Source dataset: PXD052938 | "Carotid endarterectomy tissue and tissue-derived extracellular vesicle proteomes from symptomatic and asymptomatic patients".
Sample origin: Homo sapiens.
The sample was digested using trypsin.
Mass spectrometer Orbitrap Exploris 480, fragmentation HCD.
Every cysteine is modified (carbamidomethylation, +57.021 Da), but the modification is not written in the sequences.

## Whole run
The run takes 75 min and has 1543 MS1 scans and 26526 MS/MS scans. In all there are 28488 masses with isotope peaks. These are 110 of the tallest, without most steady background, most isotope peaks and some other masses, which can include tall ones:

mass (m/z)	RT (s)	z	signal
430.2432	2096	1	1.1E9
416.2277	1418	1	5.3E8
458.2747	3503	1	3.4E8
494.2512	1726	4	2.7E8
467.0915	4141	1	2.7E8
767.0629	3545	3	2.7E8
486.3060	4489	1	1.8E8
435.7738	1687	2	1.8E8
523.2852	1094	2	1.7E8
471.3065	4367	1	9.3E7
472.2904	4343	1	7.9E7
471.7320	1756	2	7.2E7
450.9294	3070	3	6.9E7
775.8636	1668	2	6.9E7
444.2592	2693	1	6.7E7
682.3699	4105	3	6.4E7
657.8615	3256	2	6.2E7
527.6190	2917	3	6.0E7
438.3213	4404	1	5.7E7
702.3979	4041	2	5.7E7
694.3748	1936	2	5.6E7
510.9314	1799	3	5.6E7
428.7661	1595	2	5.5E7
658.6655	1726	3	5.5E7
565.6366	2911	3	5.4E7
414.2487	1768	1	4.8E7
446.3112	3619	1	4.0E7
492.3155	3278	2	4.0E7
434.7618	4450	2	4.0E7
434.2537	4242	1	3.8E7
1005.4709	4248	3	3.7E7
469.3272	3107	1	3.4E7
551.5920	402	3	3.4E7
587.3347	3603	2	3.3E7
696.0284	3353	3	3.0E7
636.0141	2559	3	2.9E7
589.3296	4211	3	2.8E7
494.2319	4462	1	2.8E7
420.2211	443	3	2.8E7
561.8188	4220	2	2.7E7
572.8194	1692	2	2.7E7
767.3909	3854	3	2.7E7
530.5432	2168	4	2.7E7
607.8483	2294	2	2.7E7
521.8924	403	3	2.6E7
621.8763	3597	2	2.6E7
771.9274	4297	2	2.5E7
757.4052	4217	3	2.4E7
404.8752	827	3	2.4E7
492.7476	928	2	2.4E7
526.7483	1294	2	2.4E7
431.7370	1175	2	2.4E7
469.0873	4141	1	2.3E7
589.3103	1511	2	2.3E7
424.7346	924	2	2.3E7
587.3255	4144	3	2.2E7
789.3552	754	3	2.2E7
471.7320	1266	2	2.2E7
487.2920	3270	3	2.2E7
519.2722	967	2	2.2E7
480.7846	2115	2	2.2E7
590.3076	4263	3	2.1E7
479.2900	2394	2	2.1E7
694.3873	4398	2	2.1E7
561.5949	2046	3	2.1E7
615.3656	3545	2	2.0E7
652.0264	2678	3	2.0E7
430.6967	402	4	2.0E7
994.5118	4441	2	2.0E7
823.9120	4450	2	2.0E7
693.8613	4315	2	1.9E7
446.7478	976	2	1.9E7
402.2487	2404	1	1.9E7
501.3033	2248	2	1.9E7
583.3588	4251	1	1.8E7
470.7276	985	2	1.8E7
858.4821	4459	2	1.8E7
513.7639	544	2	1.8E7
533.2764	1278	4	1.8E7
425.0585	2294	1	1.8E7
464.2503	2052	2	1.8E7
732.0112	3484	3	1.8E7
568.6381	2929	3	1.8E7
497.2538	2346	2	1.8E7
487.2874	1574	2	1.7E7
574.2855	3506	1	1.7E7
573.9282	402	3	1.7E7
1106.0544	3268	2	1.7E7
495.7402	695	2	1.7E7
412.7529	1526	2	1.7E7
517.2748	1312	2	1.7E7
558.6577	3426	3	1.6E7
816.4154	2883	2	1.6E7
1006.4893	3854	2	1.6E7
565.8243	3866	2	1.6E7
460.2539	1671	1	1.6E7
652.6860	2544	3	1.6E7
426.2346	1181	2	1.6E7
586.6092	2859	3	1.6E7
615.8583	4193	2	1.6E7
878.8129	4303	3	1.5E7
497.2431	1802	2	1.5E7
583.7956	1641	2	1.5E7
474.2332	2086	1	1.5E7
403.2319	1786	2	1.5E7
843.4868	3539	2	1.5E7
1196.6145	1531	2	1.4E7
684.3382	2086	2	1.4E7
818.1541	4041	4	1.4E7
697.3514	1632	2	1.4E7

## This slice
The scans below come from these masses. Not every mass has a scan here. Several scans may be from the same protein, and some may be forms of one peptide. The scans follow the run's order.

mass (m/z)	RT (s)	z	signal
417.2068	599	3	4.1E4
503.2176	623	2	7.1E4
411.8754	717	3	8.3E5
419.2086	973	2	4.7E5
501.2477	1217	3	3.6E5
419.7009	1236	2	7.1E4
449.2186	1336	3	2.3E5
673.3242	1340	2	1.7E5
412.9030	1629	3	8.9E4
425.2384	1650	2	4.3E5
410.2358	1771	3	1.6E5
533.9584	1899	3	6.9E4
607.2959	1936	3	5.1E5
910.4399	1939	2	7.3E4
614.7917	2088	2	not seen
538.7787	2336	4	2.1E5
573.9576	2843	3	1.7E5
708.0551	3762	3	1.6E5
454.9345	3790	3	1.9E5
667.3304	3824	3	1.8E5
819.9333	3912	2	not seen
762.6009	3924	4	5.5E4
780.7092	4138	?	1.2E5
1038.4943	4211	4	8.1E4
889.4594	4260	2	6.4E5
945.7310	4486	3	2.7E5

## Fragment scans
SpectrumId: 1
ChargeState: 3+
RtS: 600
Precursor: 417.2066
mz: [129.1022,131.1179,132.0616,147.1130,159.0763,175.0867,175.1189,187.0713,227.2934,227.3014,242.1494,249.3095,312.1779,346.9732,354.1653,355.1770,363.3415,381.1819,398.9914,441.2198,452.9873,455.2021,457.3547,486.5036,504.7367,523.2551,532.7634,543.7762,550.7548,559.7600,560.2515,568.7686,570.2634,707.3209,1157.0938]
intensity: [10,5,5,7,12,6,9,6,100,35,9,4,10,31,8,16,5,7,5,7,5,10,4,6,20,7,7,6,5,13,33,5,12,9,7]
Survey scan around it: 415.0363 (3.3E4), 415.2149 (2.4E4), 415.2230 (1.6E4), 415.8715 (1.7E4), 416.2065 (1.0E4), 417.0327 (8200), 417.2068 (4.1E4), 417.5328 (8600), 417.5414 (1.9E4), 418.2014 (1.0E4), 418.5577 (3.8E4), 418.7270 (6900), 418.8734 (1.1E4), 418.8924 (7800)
Likeliest peptide: IQVW(ox)HEEHR, 0.90
From: Moesin (MSN, P26038)
Fragment assignments: y1 175.1189, b2 242.1494, y2 312.1779, y5^2+ 354.1653, y3 441.2198, y6^2+ 455.2021, y7^2+ 504.7367, y8-18^2+ 559.7600, y8-17^2+ 560.2515, y8^2+ 568.7686, y4 570.2634, y5 707.3209

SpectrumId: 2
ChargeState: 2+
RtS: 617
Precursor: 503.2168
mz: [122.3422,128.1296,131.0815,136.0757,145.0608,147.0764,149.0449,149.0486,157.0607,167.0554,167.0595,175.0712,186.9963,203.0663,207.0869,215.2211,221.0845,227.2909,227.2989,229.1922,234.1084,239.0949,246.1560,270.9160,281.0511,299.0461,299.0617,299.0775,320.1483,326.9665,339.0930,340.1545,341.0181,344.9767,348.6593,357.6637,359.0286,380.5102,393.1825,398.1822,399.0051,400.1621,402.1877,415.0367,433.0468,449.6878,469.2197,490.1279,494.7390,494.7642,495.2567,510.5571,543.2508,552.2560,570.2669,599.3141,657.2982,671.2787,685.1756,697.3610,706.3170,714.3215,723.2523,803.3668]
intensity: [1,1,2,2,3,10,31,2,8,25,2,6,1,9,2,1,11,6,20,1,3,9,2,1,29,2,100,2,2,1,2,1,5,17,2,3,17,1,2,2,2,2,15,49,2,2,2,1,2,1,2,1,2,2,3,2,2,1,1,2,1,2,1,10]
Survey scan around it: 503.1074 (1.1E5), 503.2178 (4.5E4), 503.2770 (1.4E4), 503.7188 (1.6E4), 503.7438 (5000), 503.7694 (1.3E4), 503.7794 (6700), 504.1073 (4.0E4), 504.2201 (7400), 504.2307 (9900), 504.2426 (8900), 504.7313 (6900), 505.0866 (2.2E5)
Likeliest peptide: SDPYHATSGA, 0.85
From: Gap junction alpha-1 protein (GJA1, P17302)
Fragment assignments: imm(Y) 136.0757, y2 147.0764, a2 175.0712, b2 203.0663, y3 234.1084, y8-18^2+ 393.1825, y8^2+ 402.1877, b9-18^2+ 449.6878, y6 543.2508, b6 671.2787, y7 706.3170, y8 803.3668

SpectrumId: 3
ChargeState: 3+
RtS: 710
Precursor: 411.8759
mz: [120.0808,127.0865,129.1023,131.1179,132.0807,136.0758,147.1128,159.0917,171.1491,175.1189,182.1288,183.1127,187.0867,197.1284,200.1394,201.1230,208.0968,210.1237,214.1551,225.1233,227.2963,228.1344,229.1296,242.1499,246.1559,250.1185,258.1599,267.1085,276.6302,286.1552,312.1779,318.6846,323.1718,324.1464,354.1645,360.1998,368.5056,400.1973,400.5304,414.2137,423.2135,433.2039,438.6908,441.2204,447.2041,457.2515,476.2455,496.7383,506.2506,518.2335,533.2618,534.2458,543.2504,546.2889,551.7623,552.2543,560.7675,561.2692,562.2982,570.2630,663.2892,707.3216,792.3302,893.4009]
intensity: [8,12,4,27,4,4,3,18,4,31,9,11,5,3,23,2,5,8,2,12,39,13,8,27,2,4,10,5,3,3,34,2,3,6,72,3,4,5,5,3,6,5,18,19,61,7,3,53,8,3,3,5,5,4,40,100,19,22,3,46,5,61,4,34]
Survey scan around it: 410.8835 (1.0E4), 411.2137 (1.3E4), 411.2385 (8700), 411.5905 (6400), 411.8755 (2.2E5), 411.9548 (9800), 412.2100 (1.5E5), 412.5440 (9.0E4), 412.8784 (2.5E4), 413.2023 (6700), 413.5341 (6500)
Compared with scan 1, this peptide measures about 15.99 Da lighter. Shared peaks include scan 1's b2, y1, y2, y3, y4, y5 and y5^2+. Shifted by that mass, divided by the ion's charge: that scan's y6^2+ to 447.2041, y7^2+ to 496.7383, y8^2+ to 560.7675.
Likeliest peptide: IQVWHEEHR, 0.99
From: Moesin (MSN, P26038)
Fragment assignments: imm(W) 159.0917, y1 175.1189, internal QV-28 200.1394, a2 214.1551, b2-17 225.1233, internal QV 228.1344, b2 242.1499, internal VW-28 258.1599, internal HE 267.1085, y4-18^2+ 276.6302, internal VW 286.1552, y2 312.1779, internal WH 324.1464, y5^2+ 354.1645, internal QVW 414.2137, y3-18 423.2135, y6-17^2+ 438.6908, y3 441.2204, y6^2+ 447.2041, y7^2+ 496.7383, y8-18^2+ 551.7623, y4-18 552.2543, y8^2+ 560.7675, y8^2+ M+1 561.2692, y4 570.2630, y5 707.3216, y6 893.4009

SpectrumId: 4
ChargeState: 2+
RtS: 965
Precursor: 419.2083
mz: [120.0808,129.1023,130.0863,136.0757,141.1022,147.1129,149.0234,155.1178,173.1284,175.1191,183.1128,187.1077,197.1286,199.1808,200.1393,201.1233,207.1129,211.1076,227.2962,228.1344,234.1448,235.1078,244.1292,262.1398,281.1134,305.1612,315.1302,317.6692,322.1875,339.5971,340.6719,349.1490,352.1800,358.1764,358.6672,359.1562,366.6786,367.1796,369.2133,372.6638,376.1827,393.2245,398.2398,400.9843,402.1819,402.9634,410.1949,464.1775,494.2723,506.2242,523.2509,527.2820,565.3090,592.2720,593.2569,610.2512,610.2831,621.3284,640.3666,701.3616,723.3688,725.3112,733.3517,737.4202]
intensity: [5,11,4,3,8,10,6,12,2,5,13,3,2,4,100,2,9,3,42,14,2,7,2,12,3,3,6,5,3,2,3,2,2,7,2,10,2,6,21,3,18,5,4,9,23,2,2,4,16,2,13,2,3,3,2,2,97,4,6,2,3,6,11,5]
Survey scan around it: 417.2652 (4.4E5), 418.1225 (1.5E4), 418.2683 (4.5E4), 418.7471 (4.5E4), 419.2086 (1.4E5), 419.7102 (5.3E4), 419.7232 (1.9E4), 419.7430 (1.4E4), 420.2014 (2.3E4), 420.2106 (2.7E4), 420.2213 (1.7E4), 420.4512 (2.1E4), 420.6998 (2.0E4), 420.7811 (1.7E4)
Likeliest peptide: NISFNDK, 0.99
From: Moesin (MSN, P26038) (or a close relative)
Fragment assignments: imm(F) 120.0808, y1-18 129.1023, y1-17 130.0863, y1 147.1129, internal IS-28 173.1284, internal IS-18 183.1128, a2 200.1393, internal IS 201.1233, internal SF-28 207.1129, b2-17 211.1076, b2 228.1344, internal SF 235.1078, y2-18 244.1292, y2 262.1398, internal SFN 349.1490, y3-18 358.1764, y3-17 359.1562, y3 376.1827, internal SFND 464.1775, y4-17 506.2242, y4 523.2509, y5-18 592.2720, y5-17 593.2569, y5 610.2831, y6 723.3688
Likely interfering peptide: VPLEPGPK (2+), giving b2 197.1286, y4 398.2398, y5 527.2820, y6 640.3666, y7 737.4202

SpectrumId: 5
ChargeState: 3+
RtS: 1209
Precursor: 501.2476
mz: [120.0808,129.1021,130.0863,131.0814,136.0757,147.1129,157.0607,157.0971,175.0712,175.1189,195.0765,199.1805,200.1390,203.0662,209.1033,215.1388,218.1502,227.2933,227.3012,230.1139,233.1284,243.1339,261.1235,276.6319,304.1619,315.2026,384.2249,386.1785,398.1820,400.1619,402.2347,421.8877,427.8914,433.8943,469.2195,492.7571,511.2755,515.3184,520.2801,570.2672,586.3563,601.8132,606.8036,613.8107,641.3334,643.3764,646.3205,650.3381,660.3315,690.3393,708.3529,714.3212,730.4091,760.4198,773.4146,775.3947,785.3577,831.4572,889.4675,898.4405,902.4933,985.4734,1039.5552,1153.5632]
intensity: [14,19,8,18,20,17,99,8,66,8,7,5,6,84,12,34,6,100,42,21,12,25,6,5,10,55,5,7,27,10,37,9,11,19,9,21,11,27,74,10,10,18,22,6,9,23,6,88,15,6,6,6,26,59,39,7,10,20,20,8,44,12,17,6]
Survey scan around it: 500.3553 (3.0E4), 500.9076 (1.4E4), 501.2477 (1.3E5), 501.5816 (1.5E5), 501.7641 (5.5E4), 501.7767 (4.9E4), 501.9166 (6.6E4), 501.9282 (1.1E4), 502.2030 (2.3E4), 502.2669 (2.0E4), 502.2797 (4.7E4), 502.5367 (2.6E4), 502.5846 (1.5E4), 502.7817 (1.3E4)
Relative to scan 2, this peptide measures about 496.30 Da heavier. Recurring here: that scan's b2. Shifted by that mass, divided by the ion's charge: that scan's y2 to 643.3764 (y7 here), y3 to 730.4091 (y8 here), y6 to 1039.5552 (y11 here), y8^2+ to 650.3381 (y13^2+ here).
Likeliest peptide: SDPYHATSGALSPAK, 0.99
From: Gap junction alpha-1 protein (GJA1, P17302)
Fragment assignments: y1-18 129.1021, y1-17 130.0863, imm(Y) 136.0757, y1 147.1129, a2 175.0712, y2-18 200.1390, b2 203.0662, internal HA 209.1033, y2 218.1502, internal PY-28 233.1284, internal PY 261.1235, y3 315.2026, y4-18 384.2249, internal PYH 398.1820, y4 402.2347, y13^3+ 433.8943, internal PYHA 469.2195, y11-18^2+ 511.2755, y5 515.3184, y11^2+ 520.2801, internal PYHAT 570.2672, y6 586.3563, y12^2+ 601.8132, y13-18^2+ 641.3334, y7 643.3764, y13^2+ 650.3381, y8 730.4091, y9 831.4572, y10 902.4933, y11 1039.5552

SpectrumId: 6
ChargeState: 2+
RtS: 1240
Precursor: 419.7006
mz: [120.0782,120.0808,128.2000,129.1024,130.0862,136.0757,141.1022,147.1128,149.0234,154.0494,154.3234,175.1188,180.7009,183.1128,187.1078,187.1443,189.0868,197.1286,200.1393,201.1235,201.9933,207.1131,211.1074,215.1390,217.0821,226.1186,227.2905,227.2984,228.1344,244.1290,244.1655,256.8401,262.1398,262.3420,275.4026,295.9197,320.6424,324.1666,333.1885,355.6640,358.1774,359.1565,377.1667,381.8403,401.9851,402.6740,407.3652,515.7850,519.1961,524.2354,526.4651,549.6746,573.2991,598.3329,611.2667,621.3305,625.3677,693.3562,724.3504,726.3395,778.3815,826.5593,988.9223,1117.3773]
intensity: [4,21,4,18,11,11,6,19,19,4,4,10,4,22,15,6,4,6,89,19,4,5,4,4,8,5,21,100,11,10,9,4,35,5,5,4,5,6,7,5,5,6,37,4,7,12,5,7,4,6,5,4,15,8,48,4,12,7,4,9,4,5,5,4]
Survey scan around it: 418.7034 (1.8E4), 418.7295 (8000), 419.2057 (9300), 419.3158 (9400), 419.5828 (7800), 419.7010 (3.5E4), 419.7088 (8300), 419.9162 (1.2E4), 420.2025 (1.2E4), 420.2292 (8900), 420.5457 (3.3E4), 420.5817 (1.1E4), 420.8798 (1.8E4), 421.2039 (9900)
Compared with scan 4, the neutral mass is about 0.98 Da heavier. The peaks in common include scan 4's b2, y1 and y2. Shifted by that mass: that scan's y3 to 377.1667, y4 to 524.2354, y5 to 611.2667, y6 to 724.3504.
Likeliest peptide: NISFN(deam)DK, 0.99
From: Moesin (MSN, P26038) (or a close relative)
Fragment assignments: imm(F) 120.0808, y1-18 129.1024, y1-17 130.0862, y1 147.1128, a2 200.1393, b2-17 211.1074, b2 228.1344, y2-18 244.1290, y2 262.1398, y3-18 359.1565, y3 377.1667, y4 524.2354, y5 611.2667, y6 724.3504

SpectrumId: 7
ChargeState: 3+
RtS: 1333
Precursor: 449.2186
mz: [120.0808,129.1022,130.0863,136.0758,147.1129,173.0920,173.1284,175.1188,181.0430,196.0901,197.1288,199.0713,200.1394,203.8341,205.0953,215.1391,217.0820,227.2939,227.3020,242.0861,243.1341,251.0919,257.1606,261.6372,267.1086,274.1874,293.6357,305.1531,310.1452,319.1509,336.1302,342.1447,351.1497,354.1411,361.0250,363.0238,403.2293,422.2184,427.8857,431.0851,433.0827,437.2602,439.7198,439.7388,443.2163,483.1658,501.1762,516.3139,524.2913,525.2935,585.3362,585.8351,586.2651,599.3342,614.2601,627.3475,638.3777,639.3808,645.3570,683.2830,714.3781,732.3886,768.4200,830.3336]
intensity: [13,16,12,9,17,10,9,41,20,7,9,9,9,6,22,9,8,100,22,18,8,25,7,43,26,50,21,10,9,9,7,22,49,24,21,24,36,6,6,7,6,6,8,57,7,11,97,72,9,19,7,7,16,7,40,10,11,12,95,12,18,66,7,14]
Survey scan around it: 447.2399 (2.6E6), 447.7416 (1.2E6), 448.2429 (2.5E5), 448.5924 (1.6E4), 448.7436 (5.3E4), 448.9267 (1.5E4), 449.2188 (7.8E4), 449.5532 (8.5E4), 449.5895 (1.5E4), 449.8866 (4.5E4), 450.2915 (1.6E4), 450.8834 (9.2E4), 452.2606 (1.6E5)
Likeliest peptide: HESM(ox)ISELEVR, 0.99
From: Myosin-11 (MYH11, P35749)
Fragment assignments: y1 175.1188, internal ES-18 199.0713, internal EL-28 215.1391, internal ES 217.0820, b4-18^2+ 242.0861, internal EL 243.1341, b4^2+ 251.0919, y2-17 257.1606, b2 267.1086, y2 274.1874, b3-18 336.1302, b6-18^2+ 342.1447, b6^2+ 351.1497, b3 354.1411, y3 403.2293, parent-64^3+ 427.8857, parent-18^3+ 443.2163, b4-18 483.1658, b4 501.1762, y4 516.3139, b10^2+ 586.2651, b5 614.2601, y5-18 627.3475, y5 645.3570, b6-18 683.2830, y6-18 714.3781, y6 732.3886, b7 830.3336

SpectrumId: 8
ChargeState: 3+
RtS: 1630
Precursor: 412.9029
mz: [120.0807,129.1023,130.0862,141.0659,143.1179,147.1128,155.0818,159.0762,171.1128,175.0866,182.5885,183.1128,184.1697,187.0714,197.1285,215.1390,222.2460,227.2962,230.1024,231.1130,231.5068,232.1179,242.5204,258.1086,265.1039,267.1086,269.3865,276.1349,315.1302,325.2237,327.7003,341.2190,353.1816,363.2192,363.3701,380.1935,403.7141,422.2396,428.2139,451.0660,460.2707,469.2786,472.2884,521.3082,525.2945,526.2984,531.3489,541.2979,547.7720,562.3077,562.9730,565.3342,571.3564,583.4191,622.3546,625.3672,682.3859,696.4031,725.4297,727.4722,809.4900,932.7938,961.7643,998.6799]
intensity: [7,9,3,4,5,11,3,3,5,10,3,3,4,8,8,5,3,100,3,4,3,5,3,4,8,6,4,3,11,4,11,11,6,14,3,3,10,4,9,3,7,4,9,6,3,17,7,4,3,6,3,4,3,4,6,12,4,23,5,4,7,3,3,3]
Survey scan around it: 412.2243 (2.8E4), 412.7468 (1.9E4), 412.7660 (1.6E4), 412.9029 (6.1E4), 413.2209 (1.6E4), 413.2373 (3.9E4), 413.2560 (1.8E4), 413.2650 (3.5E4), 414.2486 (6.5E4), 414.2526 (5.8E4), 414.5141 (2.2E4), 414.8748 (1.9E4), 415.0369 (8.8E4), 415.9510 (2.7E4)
Likeliest peptide: LGEQIAVIHEK, 0.99
From: Utrophin (UTRN, P46939)
Fragment assignments: y1-18 129.1023, y1-17 130.0862, a2 143.1179, y1 147.1128, b2 171.1128, internal GEQ 315.1302, internal IHE 380.1935, b4 428.2139, y8-18^2+ 460.2707, y8^2+ 469.2786, y4 526.2984, b5 541.2979, y10^2+ 562.3077, y5 625.3672, y6 696.4031, y7 809.4900

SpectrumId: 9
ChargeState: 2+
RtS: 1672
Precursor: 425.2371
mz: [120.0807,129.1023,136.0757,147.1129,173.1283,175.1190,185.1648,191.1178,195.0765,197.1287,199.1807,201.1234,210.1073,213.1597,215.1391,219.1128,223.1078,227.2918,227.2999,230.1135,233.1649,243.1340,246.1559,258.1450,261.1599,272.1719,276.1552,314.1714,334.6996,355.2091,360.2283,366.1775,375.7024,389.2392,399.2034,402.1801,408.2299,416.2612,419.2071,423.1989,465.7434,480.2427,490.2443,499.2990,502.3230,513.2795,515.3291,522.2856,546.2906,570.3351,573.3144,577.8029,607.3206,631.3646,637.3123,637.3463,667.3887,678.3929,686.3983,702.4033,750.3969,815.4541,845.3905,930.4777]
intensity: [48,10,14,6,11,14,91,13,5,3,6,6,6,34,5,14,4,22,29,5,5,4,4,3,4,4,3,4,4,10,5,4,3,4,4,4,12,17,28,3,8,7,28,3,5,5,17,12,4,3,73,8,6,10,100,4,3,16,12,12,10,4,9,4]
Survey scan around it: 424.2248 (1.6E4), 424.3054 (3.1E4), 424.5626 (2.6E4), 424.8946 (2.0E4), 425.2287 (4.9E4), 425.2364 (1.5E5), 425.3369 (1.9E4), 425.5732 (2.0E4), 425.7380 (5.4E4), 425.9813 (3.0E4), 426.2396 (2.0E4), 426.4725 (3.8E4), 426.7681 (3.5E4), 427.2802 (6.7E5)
Likeliest peptide: VLFAPM(ox)R, 0.60; alternatively VLFAP(ox)MR, 0.15
The peaks do not settle the modification site.
From: Major vault protein (MVP, Q14764), if the peptide is right
Fragment assignments, assuming the first: imm(F) 120.0807, y1 175.1190, a2 185.1648, internal FA-28 191.1178, b2 213.1597, internal FA 219.1128, internal LF-28 233.1649, internal LF 261.1599, y3-64 355.2091, b3 360.2283, y6^2+ 375.7024, y3-17 402.1801, y3 419.2071, y4 490.2443, y5-64 573.3144, y5 637.3123, y6-64 686.3983, y6 750.3969

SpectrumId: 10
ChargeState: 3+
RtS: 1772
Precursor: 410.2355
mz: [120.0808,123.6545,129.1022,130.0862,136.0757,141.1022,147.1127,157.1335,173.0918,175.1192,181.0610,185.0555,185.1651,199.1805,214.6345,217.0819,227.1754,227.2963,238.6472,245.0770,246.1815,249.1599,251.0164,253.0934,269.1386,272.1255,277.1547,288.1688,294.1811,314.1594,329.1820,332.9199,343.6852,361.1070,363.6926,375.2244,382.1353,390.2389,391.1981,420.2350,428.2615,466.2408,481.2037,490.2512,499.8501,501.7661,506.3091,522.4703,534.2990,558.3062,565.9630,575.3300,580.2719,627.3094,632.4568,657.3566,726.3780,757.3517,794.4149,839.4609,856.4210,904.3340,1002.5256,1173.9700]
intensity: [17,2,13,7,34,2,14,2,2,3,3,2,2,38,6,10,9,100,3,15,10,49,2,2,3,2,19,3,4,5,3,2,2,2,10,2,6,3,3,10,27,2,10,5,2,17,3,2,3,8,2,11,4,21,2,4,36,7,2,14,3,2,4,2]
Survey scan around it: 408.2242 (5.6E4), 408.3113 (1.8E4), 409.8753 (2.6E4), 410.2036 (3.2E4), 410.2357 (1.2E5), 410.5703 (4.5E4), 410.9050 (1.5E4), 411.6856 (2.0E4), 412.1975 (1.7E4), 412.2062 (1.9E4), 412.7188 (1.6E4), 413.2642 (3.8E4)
Likeliest peptide: IIYIVHDEVK, 0.99
From: Proteasome subunit alpha type-3 (PSMA3, P25788)
Fragment assignments: y1-18 129.1022, y1-17 130.0862, imm(Y) 136.0757, y1 147.1127, a2 199.1805, b2 227.1754, y2 246.1815, y5^2+ 314.1594, y6^2+ 363.6926, y3 375.2244, internal HDE 382.1353, b3 390.2389, y7^2+ 420.2350, internal VHDE 481.2037, y4 490.2512, y8^2+ 501.7661, y9^2+ 558.3062, y5 627.3094, y6 726.3780, y7 839.4609, y8 1002.5256

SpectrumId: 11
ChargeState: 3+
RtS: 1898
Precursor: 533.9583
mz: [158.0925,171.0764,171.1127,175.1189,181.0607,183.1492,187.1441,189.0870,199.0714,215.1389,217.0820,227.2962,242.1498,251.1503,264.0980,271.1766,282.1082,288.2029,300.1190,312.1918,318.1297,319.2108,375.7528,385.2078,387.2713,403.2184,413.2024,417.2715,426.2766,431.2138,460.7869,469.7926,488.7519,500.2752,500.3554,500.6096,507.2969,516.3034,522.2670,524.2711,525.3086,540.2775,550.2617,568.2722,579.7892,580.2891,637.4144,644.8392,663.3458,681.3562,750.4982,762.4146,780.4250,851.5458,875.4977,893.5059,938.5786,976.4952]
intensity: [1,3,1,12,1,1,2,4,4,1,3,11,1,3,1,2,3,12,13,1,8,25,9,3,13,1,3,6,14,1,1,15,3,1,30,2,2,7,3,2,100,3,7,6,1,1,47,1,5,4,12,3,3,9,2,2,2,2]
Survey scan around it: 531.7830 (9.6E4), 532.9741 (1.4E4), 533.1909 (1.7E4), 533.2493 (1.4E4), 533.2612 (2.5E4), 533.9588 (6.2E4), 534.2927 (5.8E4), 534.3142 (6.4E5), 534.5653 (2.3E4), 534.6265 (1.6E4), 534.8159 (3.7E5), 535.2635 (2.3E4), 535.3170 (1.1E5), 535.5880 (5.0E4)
Likeliest peptide: TPLLQAPGGPHQDLR, 0.90
From: V-type proton ATPase 116 kDa subunit a 3 (TCIRG1, Q13488)
Fragment assignments: y1-17 158.0925, a2 171.1127, y1 175.1189, y2-17 271.1766, y2 288.2029, b3 312.1918, y9^2+ 488.7519, y14^3+ 500.2752, y14^3+ M+1 500.6096, y10^2+ 524.2711, y11-17^2+ 579.7892, y11-17^2+ M+1 580.2891, y12^2+ 644.8392, y9 976.4952

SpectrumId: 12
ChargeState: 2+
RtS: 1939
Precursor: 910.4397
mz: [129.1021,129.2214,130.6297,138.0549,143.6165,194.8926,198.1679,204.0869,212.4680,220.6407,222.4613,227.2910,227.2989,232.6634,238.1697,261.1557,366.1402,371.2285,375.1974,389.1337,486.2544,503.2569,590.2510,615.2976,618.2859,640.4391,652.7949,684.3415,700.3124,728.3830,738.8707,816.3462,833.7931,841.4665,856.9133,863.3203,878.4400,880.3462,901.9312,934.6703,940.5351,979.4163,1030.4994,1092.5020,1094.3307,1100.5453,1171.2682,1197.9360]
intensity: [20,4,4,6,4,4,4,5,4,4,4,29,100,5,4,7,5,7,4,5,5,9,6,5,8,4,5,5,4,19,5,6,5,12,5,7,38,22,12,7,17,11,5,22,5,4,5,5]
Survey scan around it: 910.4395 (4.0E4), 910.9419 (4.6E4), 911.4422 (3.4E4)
Likeliest peptide: KLEDEILVM(ox)DDQNNK, 0.99
From: Myosin-11 (MYH11, P35749)
Fragment assignments: y1-18 129.1021, y2 261.1557, b3 371.2285, y3 375.1974, b4 486.2544, y4 503.2569, b5 615.2976, y5 618.2859, b6 728.3830, y7-64 816.3462, b7 841.4665, y7-17 863.3203, parent-64^2+ 878.4400, y7 880.3462, parent-17^2+ 901.9312, b8 940.5351, y8 979.4163, y9 1092.5020

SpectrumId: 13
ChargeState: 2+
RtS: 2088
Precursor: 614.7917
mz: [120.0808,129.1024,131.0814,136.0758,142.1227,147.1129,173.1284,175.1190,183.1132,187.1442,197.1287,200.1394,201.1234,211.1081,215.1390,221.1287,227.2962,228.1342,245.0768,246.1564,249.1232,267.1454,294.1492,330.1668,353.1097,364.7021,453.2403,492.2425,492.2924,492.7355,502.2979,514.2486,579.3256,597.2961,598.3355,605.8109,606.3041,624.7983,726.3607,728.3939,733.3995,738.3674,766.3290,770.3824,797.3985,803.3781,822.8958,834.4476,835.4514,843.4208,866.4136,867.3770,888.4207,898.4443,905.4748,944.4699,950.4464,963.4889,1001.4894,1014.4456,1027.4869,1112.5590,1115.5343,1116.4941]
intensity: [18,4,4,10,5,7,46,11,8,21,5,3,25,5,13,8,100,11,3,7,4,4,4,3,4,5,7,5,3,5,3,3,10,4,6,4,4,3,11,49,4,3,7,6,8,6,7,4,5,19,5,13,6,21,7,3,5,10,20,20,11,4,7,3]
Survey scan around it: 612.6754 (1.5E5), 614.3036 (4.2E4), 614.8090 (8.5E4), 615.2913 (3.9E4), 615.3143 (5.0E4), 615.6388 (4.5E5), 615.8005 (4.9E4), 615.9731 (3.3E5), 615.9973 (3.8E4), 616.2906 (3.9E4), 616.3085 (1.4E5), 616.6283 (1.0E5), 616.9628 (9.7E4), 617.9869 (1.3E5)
Likeliest peptide: LTFTEEVDM(ox)K, 0.85
From: Inter-alpha-trypsin inhibitor heavy chain H3 (ITIH3, Q06033)
Fragment assignments: imm(F) 120.0808, y1-18 129.1024, y1 147.1129, a2 187.1442, b2-18 197.1287, b2 215.1390, y2 294.1492, y6 766.3290, y7-64 803.3781, y7 867.3770, y8-64 950.4464, y8 1014.4456

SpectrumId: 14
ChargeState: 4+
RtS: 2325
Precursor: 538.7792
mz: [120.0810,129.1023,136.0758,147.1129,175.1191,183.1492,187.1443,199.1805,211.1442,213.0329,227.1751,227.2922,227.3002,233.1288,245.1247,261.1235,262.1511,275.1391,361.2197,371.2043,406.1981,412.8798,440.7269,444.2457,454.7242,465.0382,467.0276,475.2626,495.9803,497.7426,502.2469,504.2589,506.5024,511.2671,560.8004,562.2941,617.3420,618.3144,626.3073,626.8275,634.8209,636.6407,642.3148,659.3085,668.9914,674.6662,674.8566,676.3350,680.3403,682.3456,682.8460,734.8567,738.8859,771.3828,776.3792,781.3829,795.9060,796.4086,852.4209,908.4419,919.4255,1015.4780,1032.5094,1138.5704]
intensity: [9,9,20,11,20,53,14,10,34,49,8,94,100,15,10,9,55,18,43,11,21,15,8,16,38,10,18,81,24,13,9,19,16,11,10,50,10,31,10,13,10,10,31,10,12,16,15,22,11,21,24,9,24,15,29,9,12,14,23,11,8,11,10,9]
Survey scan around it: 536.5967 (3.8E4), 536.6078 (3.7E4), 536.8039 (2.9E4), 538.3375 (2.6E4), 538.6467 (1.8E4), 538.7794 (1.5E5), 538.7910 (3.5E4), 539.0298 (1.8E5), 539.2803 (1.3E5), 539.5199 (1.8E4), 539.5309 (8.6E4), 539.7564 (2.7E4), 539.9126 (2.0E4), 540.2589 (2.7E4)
Likeliest peptide: IPPYHYIHVLDQNSNVSR, 0.99
From: Major vault protein (MVP, Q14764)
Fragment assignments: imm(Y) 136.0758, y1 175.1191, a2 183.1492, b2 211.1442, internal PY-28 233.1288, y2-17 245.1247, internal PY 261.1235, y2 262.1511, y3 361.2197, y4 475.2626, b8^2+ 511.2671, b9^2+ 560.8004, y5 562.2941, b10^2+ 617.3420, y11-17^2+ 626.3073, y11^2+ 634.8209, y6-17 659.3085, b11^2+ 674.8566, y6 676.3350, y17^3+ 680.3403, y12-17^2+ 682.8460, b12^2+ 738.8859, b6 771.3828, b13^2+ 795.9060, b13^2+ M+1 796.4086, y8 919.4255, y9-17 1015.4780, y9 1032.5094

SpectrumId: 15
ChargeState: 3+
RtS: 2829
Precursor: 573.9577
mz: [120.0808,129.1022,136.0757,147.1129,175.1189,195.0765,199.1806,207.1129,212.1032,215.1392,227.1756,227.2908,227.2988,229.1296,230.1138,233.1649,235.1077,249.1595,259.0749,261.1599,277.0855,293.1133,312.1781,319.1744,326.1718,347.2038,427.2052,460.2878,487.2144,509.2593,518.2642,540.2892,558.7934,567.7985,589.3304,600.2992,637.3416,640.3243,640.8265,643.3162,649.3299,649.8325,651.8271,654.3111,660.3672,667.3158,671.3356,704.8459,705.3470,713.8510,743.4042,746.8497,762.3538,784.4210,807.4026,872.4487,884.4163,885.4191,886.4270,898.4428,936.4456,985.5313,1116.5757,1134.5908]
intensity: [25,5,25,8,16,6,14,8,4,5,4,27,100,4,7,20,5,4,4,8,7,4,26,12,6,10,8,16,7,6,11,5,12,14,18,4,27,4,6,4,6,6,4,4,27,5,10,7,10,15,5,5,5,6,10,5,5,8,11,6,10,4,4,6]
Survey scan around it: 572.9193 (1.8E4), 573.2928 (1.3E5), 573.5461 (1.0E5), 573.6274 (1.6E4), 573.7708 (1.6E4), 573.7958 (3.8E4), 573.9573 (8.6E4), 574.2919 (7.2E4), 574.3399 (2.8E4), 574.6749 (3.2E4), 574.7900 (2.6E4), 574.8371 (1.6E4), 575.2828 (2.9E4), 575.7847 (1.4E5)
Likeliest peptide: TQEQLALEM(ox)AELTAR, 0.99
From: Moesin (MSN, P26038)
Fragment assignments: y1 175.1189, b2-18 212.1032, y2-17 229.1296, b2 230.1138, y3 347.2038, y4 460.2878, b4 487.2144, y5 589.3304, b5 600.2992, b6-17 654.3111, y6 660.3672, b6 671.3356, y7-64 743.4042, b7 784.4210, y7 807.4026, y8-64 872.4487, y8 936.4456, y9-64 985.5313
Likely interfering peptide: EGAIHREELVYELNPLDHR (4+), giving y2 312.1781, y3 427.2052, y4 540.2892, y5 637.3416, b10 1134.5908

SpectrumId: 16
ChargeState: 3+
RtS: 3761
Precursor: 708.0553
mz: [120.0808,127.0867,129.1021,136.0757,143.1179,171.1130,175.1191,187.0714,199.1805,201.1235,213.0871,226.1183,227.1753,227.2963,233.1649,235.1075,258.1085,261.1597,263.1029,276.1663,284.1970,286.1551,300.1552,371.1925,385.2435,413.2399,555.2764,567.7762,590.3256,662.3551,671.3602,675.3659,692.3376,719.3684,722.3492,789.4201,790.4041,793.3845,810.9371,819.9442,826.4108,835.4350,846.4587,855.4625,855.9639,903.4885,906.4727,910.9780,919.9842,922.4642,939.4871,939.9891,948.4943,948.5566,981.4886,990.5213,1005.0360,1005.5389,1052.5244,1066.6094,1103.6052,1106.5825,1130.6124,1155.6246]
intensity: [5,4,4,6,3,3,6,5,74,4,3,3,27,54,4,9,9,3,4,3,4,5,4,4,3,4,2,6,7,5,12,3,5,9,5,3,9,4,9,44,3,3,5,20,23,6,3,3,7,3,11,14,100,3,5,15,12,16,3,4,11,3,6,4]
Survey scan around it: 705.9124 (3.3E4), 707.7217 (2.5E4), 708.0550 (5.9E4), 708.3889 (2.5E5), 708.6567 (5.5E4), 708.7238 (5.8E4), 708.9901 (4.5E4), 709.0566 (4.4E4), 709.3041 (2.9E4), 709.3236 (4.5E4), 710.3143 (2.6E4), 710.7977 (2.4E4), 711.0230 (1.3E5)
Likeliest peptide: LLGEAPSLHTLSLAENSLTR, 0.99
From: Transforming growth factor beta activator LRRC32 (LRRC32, Q14392)
Fragment assignments: internal LG-28 143.1179, internal LG 171.1130, y1 175.1191, internal GE 187.0714, a2 199.1805, internal SL 201.1235, b2 227.1753, internal GEA 258.1085, y2 276.1663, b3 284.1970, internal LGE 300.1552, internal LGEA 371.1925, a4 385.2435, b4 413.2399, y5 590.3256, y12-18^2+ 662.3551, y12^2+ 671.3602, y6 719.3684, y7 790.4041, y15-18^2+ 810.9371, y15^2+ 819.9442, y16-18^2+ 846.4587, y16^2+ 855.4625, y16^2+ M+1 855.9639, y8 903.4885, y17-18^2+ 910.9780, y17^2+ 919.9842, y18-18^2+ 939.4871, y18-17^2+ 939.9891, y18^2+ 948.4943, y9 990.5213, y19^2+ 1005.0360, y19^2+ M+1 1005.5389, y10 1103.6052

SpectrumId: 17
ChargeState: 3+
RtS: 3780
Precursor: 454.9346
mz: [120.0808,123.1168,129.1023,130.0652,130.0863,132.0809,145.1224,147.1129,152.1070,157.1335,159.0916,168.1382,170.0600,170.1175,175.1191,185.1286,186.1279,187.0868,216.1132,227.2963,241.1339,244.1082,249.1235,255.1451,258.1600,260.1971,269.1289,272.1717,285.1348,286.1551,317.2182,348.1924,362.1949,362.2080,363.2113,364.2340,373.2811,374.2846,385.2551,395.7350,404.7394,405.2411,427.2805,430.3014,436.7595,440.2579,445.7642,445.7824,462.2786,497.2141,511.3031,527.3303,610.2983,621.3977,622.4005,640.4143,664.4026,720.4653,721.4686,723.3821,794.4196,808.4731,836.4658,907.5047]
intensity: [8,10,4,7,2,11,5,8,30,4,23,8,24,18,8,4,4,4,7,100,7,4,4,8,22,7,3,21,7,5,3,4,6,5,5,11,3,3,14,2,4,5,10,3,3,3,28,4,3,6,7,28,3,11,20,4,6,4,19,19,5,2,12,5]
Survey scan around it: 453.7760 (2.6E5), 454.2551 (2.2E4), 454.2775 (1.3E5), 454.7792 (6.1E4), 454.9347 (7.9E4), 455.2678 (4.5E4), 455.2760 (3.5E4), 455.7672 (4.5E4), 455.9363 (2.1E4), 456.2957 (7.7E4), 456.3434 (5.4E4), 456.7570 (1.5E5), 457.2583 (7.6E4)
Likeliest peptide: LLHFPDLAALPR, 0.99
From: Transforming growth factor beta activator LRRC32 (LRRC32, Q14392)
Fragment assignments: imm(F) 120.0808, y1 175.1191, y2-17 255.1451, y2 272.1717, b6^2+ 362.1949, b3 364.2340, y3 385.2551, internal HFPD 497.2141, b4 511.3031, y5 527.3303, y6 640.4143, b6 723.3821, a7 808.4731, b7 836.4658, b8 907.5047

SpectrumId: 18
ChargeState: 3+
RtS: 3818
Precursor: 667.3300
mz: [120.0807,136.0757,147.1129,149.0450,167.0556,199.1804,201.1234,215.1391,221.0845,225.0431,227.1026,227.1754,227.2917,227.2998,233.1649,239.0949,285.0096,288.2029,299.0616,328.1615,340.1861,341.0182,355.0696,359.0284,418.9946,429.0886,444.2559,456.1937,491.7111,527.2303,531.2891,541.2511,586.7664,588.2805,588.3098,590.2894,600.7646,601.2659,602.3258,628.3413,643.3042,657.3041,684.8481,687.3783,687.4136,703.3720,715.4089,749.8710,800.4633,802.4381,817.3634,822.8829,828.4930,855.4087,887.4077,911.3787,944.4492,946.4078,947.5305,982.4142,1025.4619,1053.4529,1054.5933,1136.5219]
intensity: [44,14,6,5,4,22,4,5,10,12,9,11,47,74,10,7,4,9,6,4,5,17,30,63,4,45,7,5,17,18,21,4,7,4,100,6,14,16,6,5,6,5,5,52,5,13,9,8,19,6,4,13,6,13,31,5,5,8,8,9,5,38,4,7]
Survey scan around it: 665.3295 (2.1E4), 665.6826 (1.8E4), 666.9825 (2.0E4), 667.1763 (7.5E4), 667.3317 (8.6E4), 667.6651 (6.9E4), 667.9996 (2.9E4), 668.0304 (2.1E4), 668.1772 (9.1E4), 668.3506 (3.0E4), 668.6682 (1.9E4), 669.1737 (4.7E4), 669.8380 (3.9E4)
Likeliest peptide: LLEM(ox)EEQAAFLVGSATPR and a sodium ion in place of a proton (+21.982 Da), position not fixed by the fragments, 0.90
From: Amine oxidase [copper-containing] 3 (AOC3, Q16853)
Fragment assignments: imm(F) 120.0807, a2 199.1804, b2 227.1754, y4 444.2559, y5 531.2891, y6 588.3098, y13^2+ 684.8481, y7 687.3783, y8 800.4633, y15^2+ 822.8829, y16-64^2+ 855.4087, y16^2+ 887.4077, b7 911.3787, y9 947.5305, b8 982.4142, a9 1025.4619, b9 1053.4529, b10-64 1136.5219

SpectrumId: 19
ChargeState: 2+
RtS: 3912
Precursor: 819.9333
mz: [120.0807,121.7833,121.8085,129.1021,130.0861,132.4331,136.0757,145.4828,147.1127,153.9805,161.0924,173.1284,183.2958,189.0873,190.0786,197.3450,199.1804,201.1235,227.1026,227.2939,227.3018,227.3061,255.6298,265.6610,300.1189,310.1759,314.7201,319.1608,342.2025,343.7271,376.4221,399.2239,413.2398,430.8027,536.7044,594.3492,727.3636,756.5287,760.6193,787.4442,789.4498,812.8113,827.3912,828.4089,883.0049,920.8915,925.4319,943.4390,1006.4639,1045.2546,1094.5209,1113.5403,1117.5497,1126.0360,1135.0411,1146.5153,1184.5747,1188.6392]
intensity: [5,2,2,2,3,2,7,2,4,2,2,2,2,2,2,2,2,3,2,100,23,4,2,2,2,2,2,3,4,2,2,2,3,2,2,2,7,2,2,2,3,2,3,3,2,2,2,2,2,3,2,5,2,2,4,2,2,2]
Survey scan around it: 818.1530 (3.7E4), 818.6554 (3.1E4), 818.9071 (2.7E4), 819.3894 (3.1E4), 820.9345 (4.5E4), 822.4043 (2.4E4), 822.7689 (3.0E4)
Likeliest peptide: ILDIAGLDTPPDVDGK, 0.90
From: Extracellular sulfatase Sulf-1 (SULF1, Q8IWU6)
Fragment assignments: y1-18 129.1021, y1-17 130.0861, y1 147.1127, a2 199.1804, y3 319.1608, b3 342.2025, y7 727.3636, y8 828.4089, y9-18 925.4319, y9 943.4390, y11 1113.5403, y12 1184.5747

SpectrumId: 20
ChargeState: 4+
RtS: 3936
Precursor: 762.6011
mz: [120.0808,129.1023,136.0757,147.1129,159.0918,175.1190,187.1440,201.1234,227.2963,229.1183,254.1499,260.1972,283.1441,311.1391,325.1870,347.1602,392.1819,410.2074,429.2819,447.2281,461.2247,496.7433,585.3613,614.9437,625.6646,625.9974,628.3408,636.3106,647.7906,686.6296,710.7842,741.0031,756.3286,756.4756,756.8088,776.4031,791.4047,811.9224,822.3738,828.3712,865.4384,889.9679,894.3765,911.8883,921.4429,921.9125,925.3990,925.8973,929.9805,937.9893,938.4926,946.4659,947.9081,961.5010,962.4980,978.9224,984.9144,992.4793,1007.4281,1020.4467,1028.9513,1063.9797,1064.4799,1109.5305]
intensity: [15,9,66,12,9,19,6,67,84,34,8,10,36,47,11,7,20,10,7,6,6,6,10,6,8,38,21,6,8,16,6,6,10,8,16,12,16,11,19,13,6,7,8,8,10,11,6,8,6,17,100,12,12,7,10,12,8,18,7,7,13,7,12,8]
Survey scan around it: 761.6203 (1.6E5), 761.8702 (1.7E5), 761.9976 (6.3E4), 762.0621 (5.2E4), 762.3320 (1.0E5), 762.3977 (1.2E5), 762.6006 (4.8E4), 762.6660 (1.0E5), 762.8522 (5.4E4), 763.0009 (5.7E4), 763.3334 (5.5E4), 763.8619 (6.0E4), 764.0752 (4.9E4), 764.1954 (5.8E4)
Likeliest peptide: DGIHNVEGVAVDWM(ox)GDNLYWTDDGPKK, 0.90
From: Prolow-density lipoprotein receptor-related protein 1 (LRP1, Q07954)
Fragment assignments: y1-18 129.1023, imm(Y) 136.0757, y1 147.1129, imm(W) 159.0918, y4 429.2819, b9^2+ 461.2247, b10^2+ 496.7433, b6 636.3106, b8 822.3738, y14^2+ 828.3712, b9 921.4429, y8 946.4659, y16^2+ 978.9224, b10 992.4793, y18^2+ 1063.9797, y18^2+ M+1 1064.4799, y9 1109.5305

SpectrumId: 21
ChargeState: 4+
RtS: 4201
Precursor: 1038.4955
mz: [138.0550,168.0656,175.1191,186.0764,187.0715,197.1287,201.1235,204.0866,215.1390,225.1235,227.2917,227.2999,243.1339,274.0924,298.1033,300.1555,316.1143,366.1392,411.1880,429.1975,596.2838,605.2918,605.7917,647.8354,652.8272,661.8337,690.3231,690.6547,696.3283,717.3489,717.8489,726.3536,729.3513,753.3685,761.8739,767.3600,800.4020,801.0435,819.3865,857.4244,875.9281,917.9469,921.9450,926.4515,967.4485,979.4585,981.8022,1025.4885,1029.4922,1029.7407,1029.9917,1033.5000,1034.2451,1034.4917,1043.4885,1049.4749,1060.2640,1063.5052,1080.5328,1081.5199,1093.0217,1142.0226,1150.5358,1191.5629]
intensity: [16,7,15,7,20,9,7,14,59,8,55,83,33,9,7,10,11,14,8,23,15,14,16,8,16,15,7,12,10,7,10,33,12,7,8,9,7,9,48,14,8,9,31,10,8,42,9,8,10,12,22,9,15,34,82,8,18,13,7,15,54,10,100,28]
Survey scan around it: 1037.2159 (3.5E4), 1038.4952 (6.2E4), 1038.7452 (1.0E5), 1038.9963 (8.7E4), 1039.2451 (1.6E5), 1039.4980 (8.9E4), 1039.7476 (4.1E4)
Likeliest peptide: EIGEATEHLTQLEADLTDVQDENFNANHALSGLERDR, 0.99
From: Laminin subunit beta-2 (LAMB2, P55268)
Fragment assignments: y1 175.1191, internal GE 187.0715, internal LS 201.1235, a2 215.1390, b2-18 225.1235, b2 243.1339, internal EAD-18 298.1033, b3 300.1555, internal EAD 316.1143, b4-18 411.1880, b4 429.1975, b11-18^2+ 596.2838, b11^2+ 605.2918, b11^2+ M+1 605.7917, b12-18^2+ 652.8272, b12^2+ 661.8337, b13-18^2+ 717.3489, b13-18^2+ M+1 717.8489, b13^2+ 726.3536, b14^2+ 761.8739, y20^3+ 767.3600, y14^2+ 800.4020, y21^3+ 801.0435, b15^2+ 819.3865, y15^2+ 857.4244, b16^2+ 875.9281, b17-17^2+ 917.9469, y16^2+ 921.9450, b17^2+ 926.4515, y17^2+ 979.4585, b19^2+ 1033.5000, parent-17^4+ 1034.2451, y18-18^2+ 1034.4917, y18^2+ 1043.4885, b10-18 1063.5052, b10 1081.5199, y19^2+ 1093.0217, y20-17^2+ 1142.0226, y20^2+ 1150.5358, b11-18 1191.5629

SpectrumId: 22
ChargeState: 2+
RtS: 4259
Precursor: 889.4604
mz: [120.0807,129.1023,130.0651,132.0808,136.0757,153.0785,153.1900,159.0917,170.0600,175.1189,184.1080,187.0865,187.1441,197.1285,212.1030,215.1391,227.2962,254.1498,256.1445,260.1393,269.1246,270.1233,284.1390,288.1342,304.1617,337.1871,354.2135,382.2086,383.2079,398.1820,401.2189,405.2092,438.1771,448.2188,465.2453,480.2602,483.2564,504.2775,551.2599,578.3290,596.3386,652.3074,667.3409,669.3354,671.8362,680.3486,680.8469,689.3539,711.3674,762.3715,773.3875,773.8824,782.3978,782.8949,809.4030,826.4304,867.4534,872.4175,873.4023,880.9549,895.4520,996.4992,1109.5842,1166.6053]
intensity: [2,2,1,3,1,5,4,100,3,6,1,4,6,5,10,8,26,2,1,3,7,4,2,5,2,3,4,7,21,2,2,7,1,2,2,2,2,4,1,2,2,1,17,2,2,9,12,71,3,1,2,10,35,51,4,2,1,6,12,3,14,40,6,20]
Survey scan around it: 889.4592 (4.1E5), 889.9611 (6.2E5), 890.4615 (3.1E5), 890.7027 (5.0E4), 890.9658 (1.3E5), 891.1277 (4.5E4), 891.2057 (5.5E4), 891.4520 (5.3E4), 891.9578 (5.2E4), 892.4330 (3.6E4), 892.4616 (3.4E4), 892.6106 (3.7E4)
Likeliest peptide: ITWPNGLTLDYVTER, 0.99
From: Prolow-density lipoprotein receptor-related protein 1 (LRP1, Q07954)
Fragment assignments: imm(Y) 136.0757, imm(W) 159.0917, y1 175.1189, internal PN-28 184.1080, a2 187.1441, b2-18 197.1285, internal PN 212.1030, b2 215.1391, internal WP-28 256.1445, internal TW-28 260.1393, internal PNG 269.1246, internal TW-18 270.1233, internal WP 284.1390, internal TW 288.1342, y2 304.1617, internal PNGL 382.2086, b3-18 383.2079, internal WPN 398.1820, b3 401.2189, y3 405.2092, b4-18 480.2602, internal PNGLT 483.2564, y4 504.2775, internal PNGLTL 596.3386, b6-17 652.3074, y5 667.3409, b6 669.3354, y12-18^2+ 680.3486, y12-17^2+ 680.8469, y12^2+ 689.3539, y13-18^2+ 773.3875, y13-17^2+ 773.8824, y13^2+ 782.3978, y13^2+ M+1 782.8949, y7 895.4520, y8 996.4992, y9 1109.5842, y10 1166.6053

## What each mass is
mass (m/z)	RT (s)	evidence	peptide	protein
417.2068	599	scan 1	IQVW(ox)HEEHR	MSN
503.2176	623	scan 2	SDPYHATSGA	GJA1
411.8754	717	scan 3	IQVWHEEHR	MSN
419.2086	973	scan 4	NISFNDK	MSN (or a close relative)
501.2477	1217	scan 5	SDPYHATSGALSPAK	GJA1
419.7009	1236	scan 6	NISFN(deam)DK	MSN (or a close relative)
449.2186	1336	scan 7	HESM(ox)ISELEVR	MYH11
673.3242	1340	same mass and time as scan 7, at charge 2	HESM(ox)ISELEVR	MYH11
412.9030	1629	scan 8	LGEQIAVIHEK	UTRN
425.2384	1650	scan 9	VLFAPM(ox)R (uncertain)	MVP, if the peptide is right
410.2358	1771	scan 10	IIYIVHDEVK	PSMA3
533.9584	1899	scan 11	TPLLQAPGGPHQDLR	TCIRG1
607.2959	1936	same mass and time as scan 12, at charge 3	KLEDEILVM(ox)DDQNNK	MYH11
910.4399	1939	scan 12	KLEDEILVM(ox)DDQNNK	MYH11
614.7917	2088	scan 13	LTFTEEVDM(ox)K	ITIH3
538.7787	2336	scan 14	IPPYHYIHVLDQNSNVSR	MVP
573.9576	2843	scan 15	TQEQLALEM(ox)AELTAR	MSN
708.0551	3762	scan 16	LLGEAPSLHTLSLAENSLTR	LRRC32
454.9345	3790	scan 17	LLHFPDLAALPR	LRRC32
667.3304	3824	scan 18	LLEM(ox)EEQAAFLVGSATPR plus a sodium ion in place of a proton (+21.982 Da), site not determined	AOC3
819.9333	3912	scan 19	ILDIAGLDTPPDVDGK	SULF1
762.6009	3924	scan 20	DGIHNVEGVAVDWM(ox)GDNLYWTDDGPKK	LRP1
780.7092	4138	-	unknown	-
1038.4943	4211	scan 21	EIGEATEHLTQLEADLTDVQDENFNANHALSGLERDR	LAMB2
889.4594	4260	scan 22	ITWPNGLTLDYVTER	LRP1
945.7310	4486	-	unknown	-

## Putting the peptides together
- Scans 1, 3, 4, 6 and 15: 3 peptides of Moesin (MSN, P26038). These scans cover residues 172-180, 247-253 and 413-427 of its 577 residues. 1 of the peptides could also come from a close relative.
- Scans 2 and 5: 2 peptides of Gap junction alpha-1 protein (GJA1, P17302). These scans cover residues 244-258 of its 382 residues.
- Scans 7 and 12: 2 peptides of Myosin-11 (MYH11, P35749). These scans cover residues 982-996 and 1032-1042 of its 1972 residues.
- Scans 16 and 17: 2 peptides of Transforming growth factor beta activator LRRC32 (LRRC32, Q14392). These scans cover residues 144-163 and 255-266 of its 662 residues.
- Scans 20 and 22: 2 peptides of Prolow-density lipoprotein receptor-related protein 1 (LRP1, Q07954). These scans cover residues 599-625 and 3188-3202 of its 4544 residues.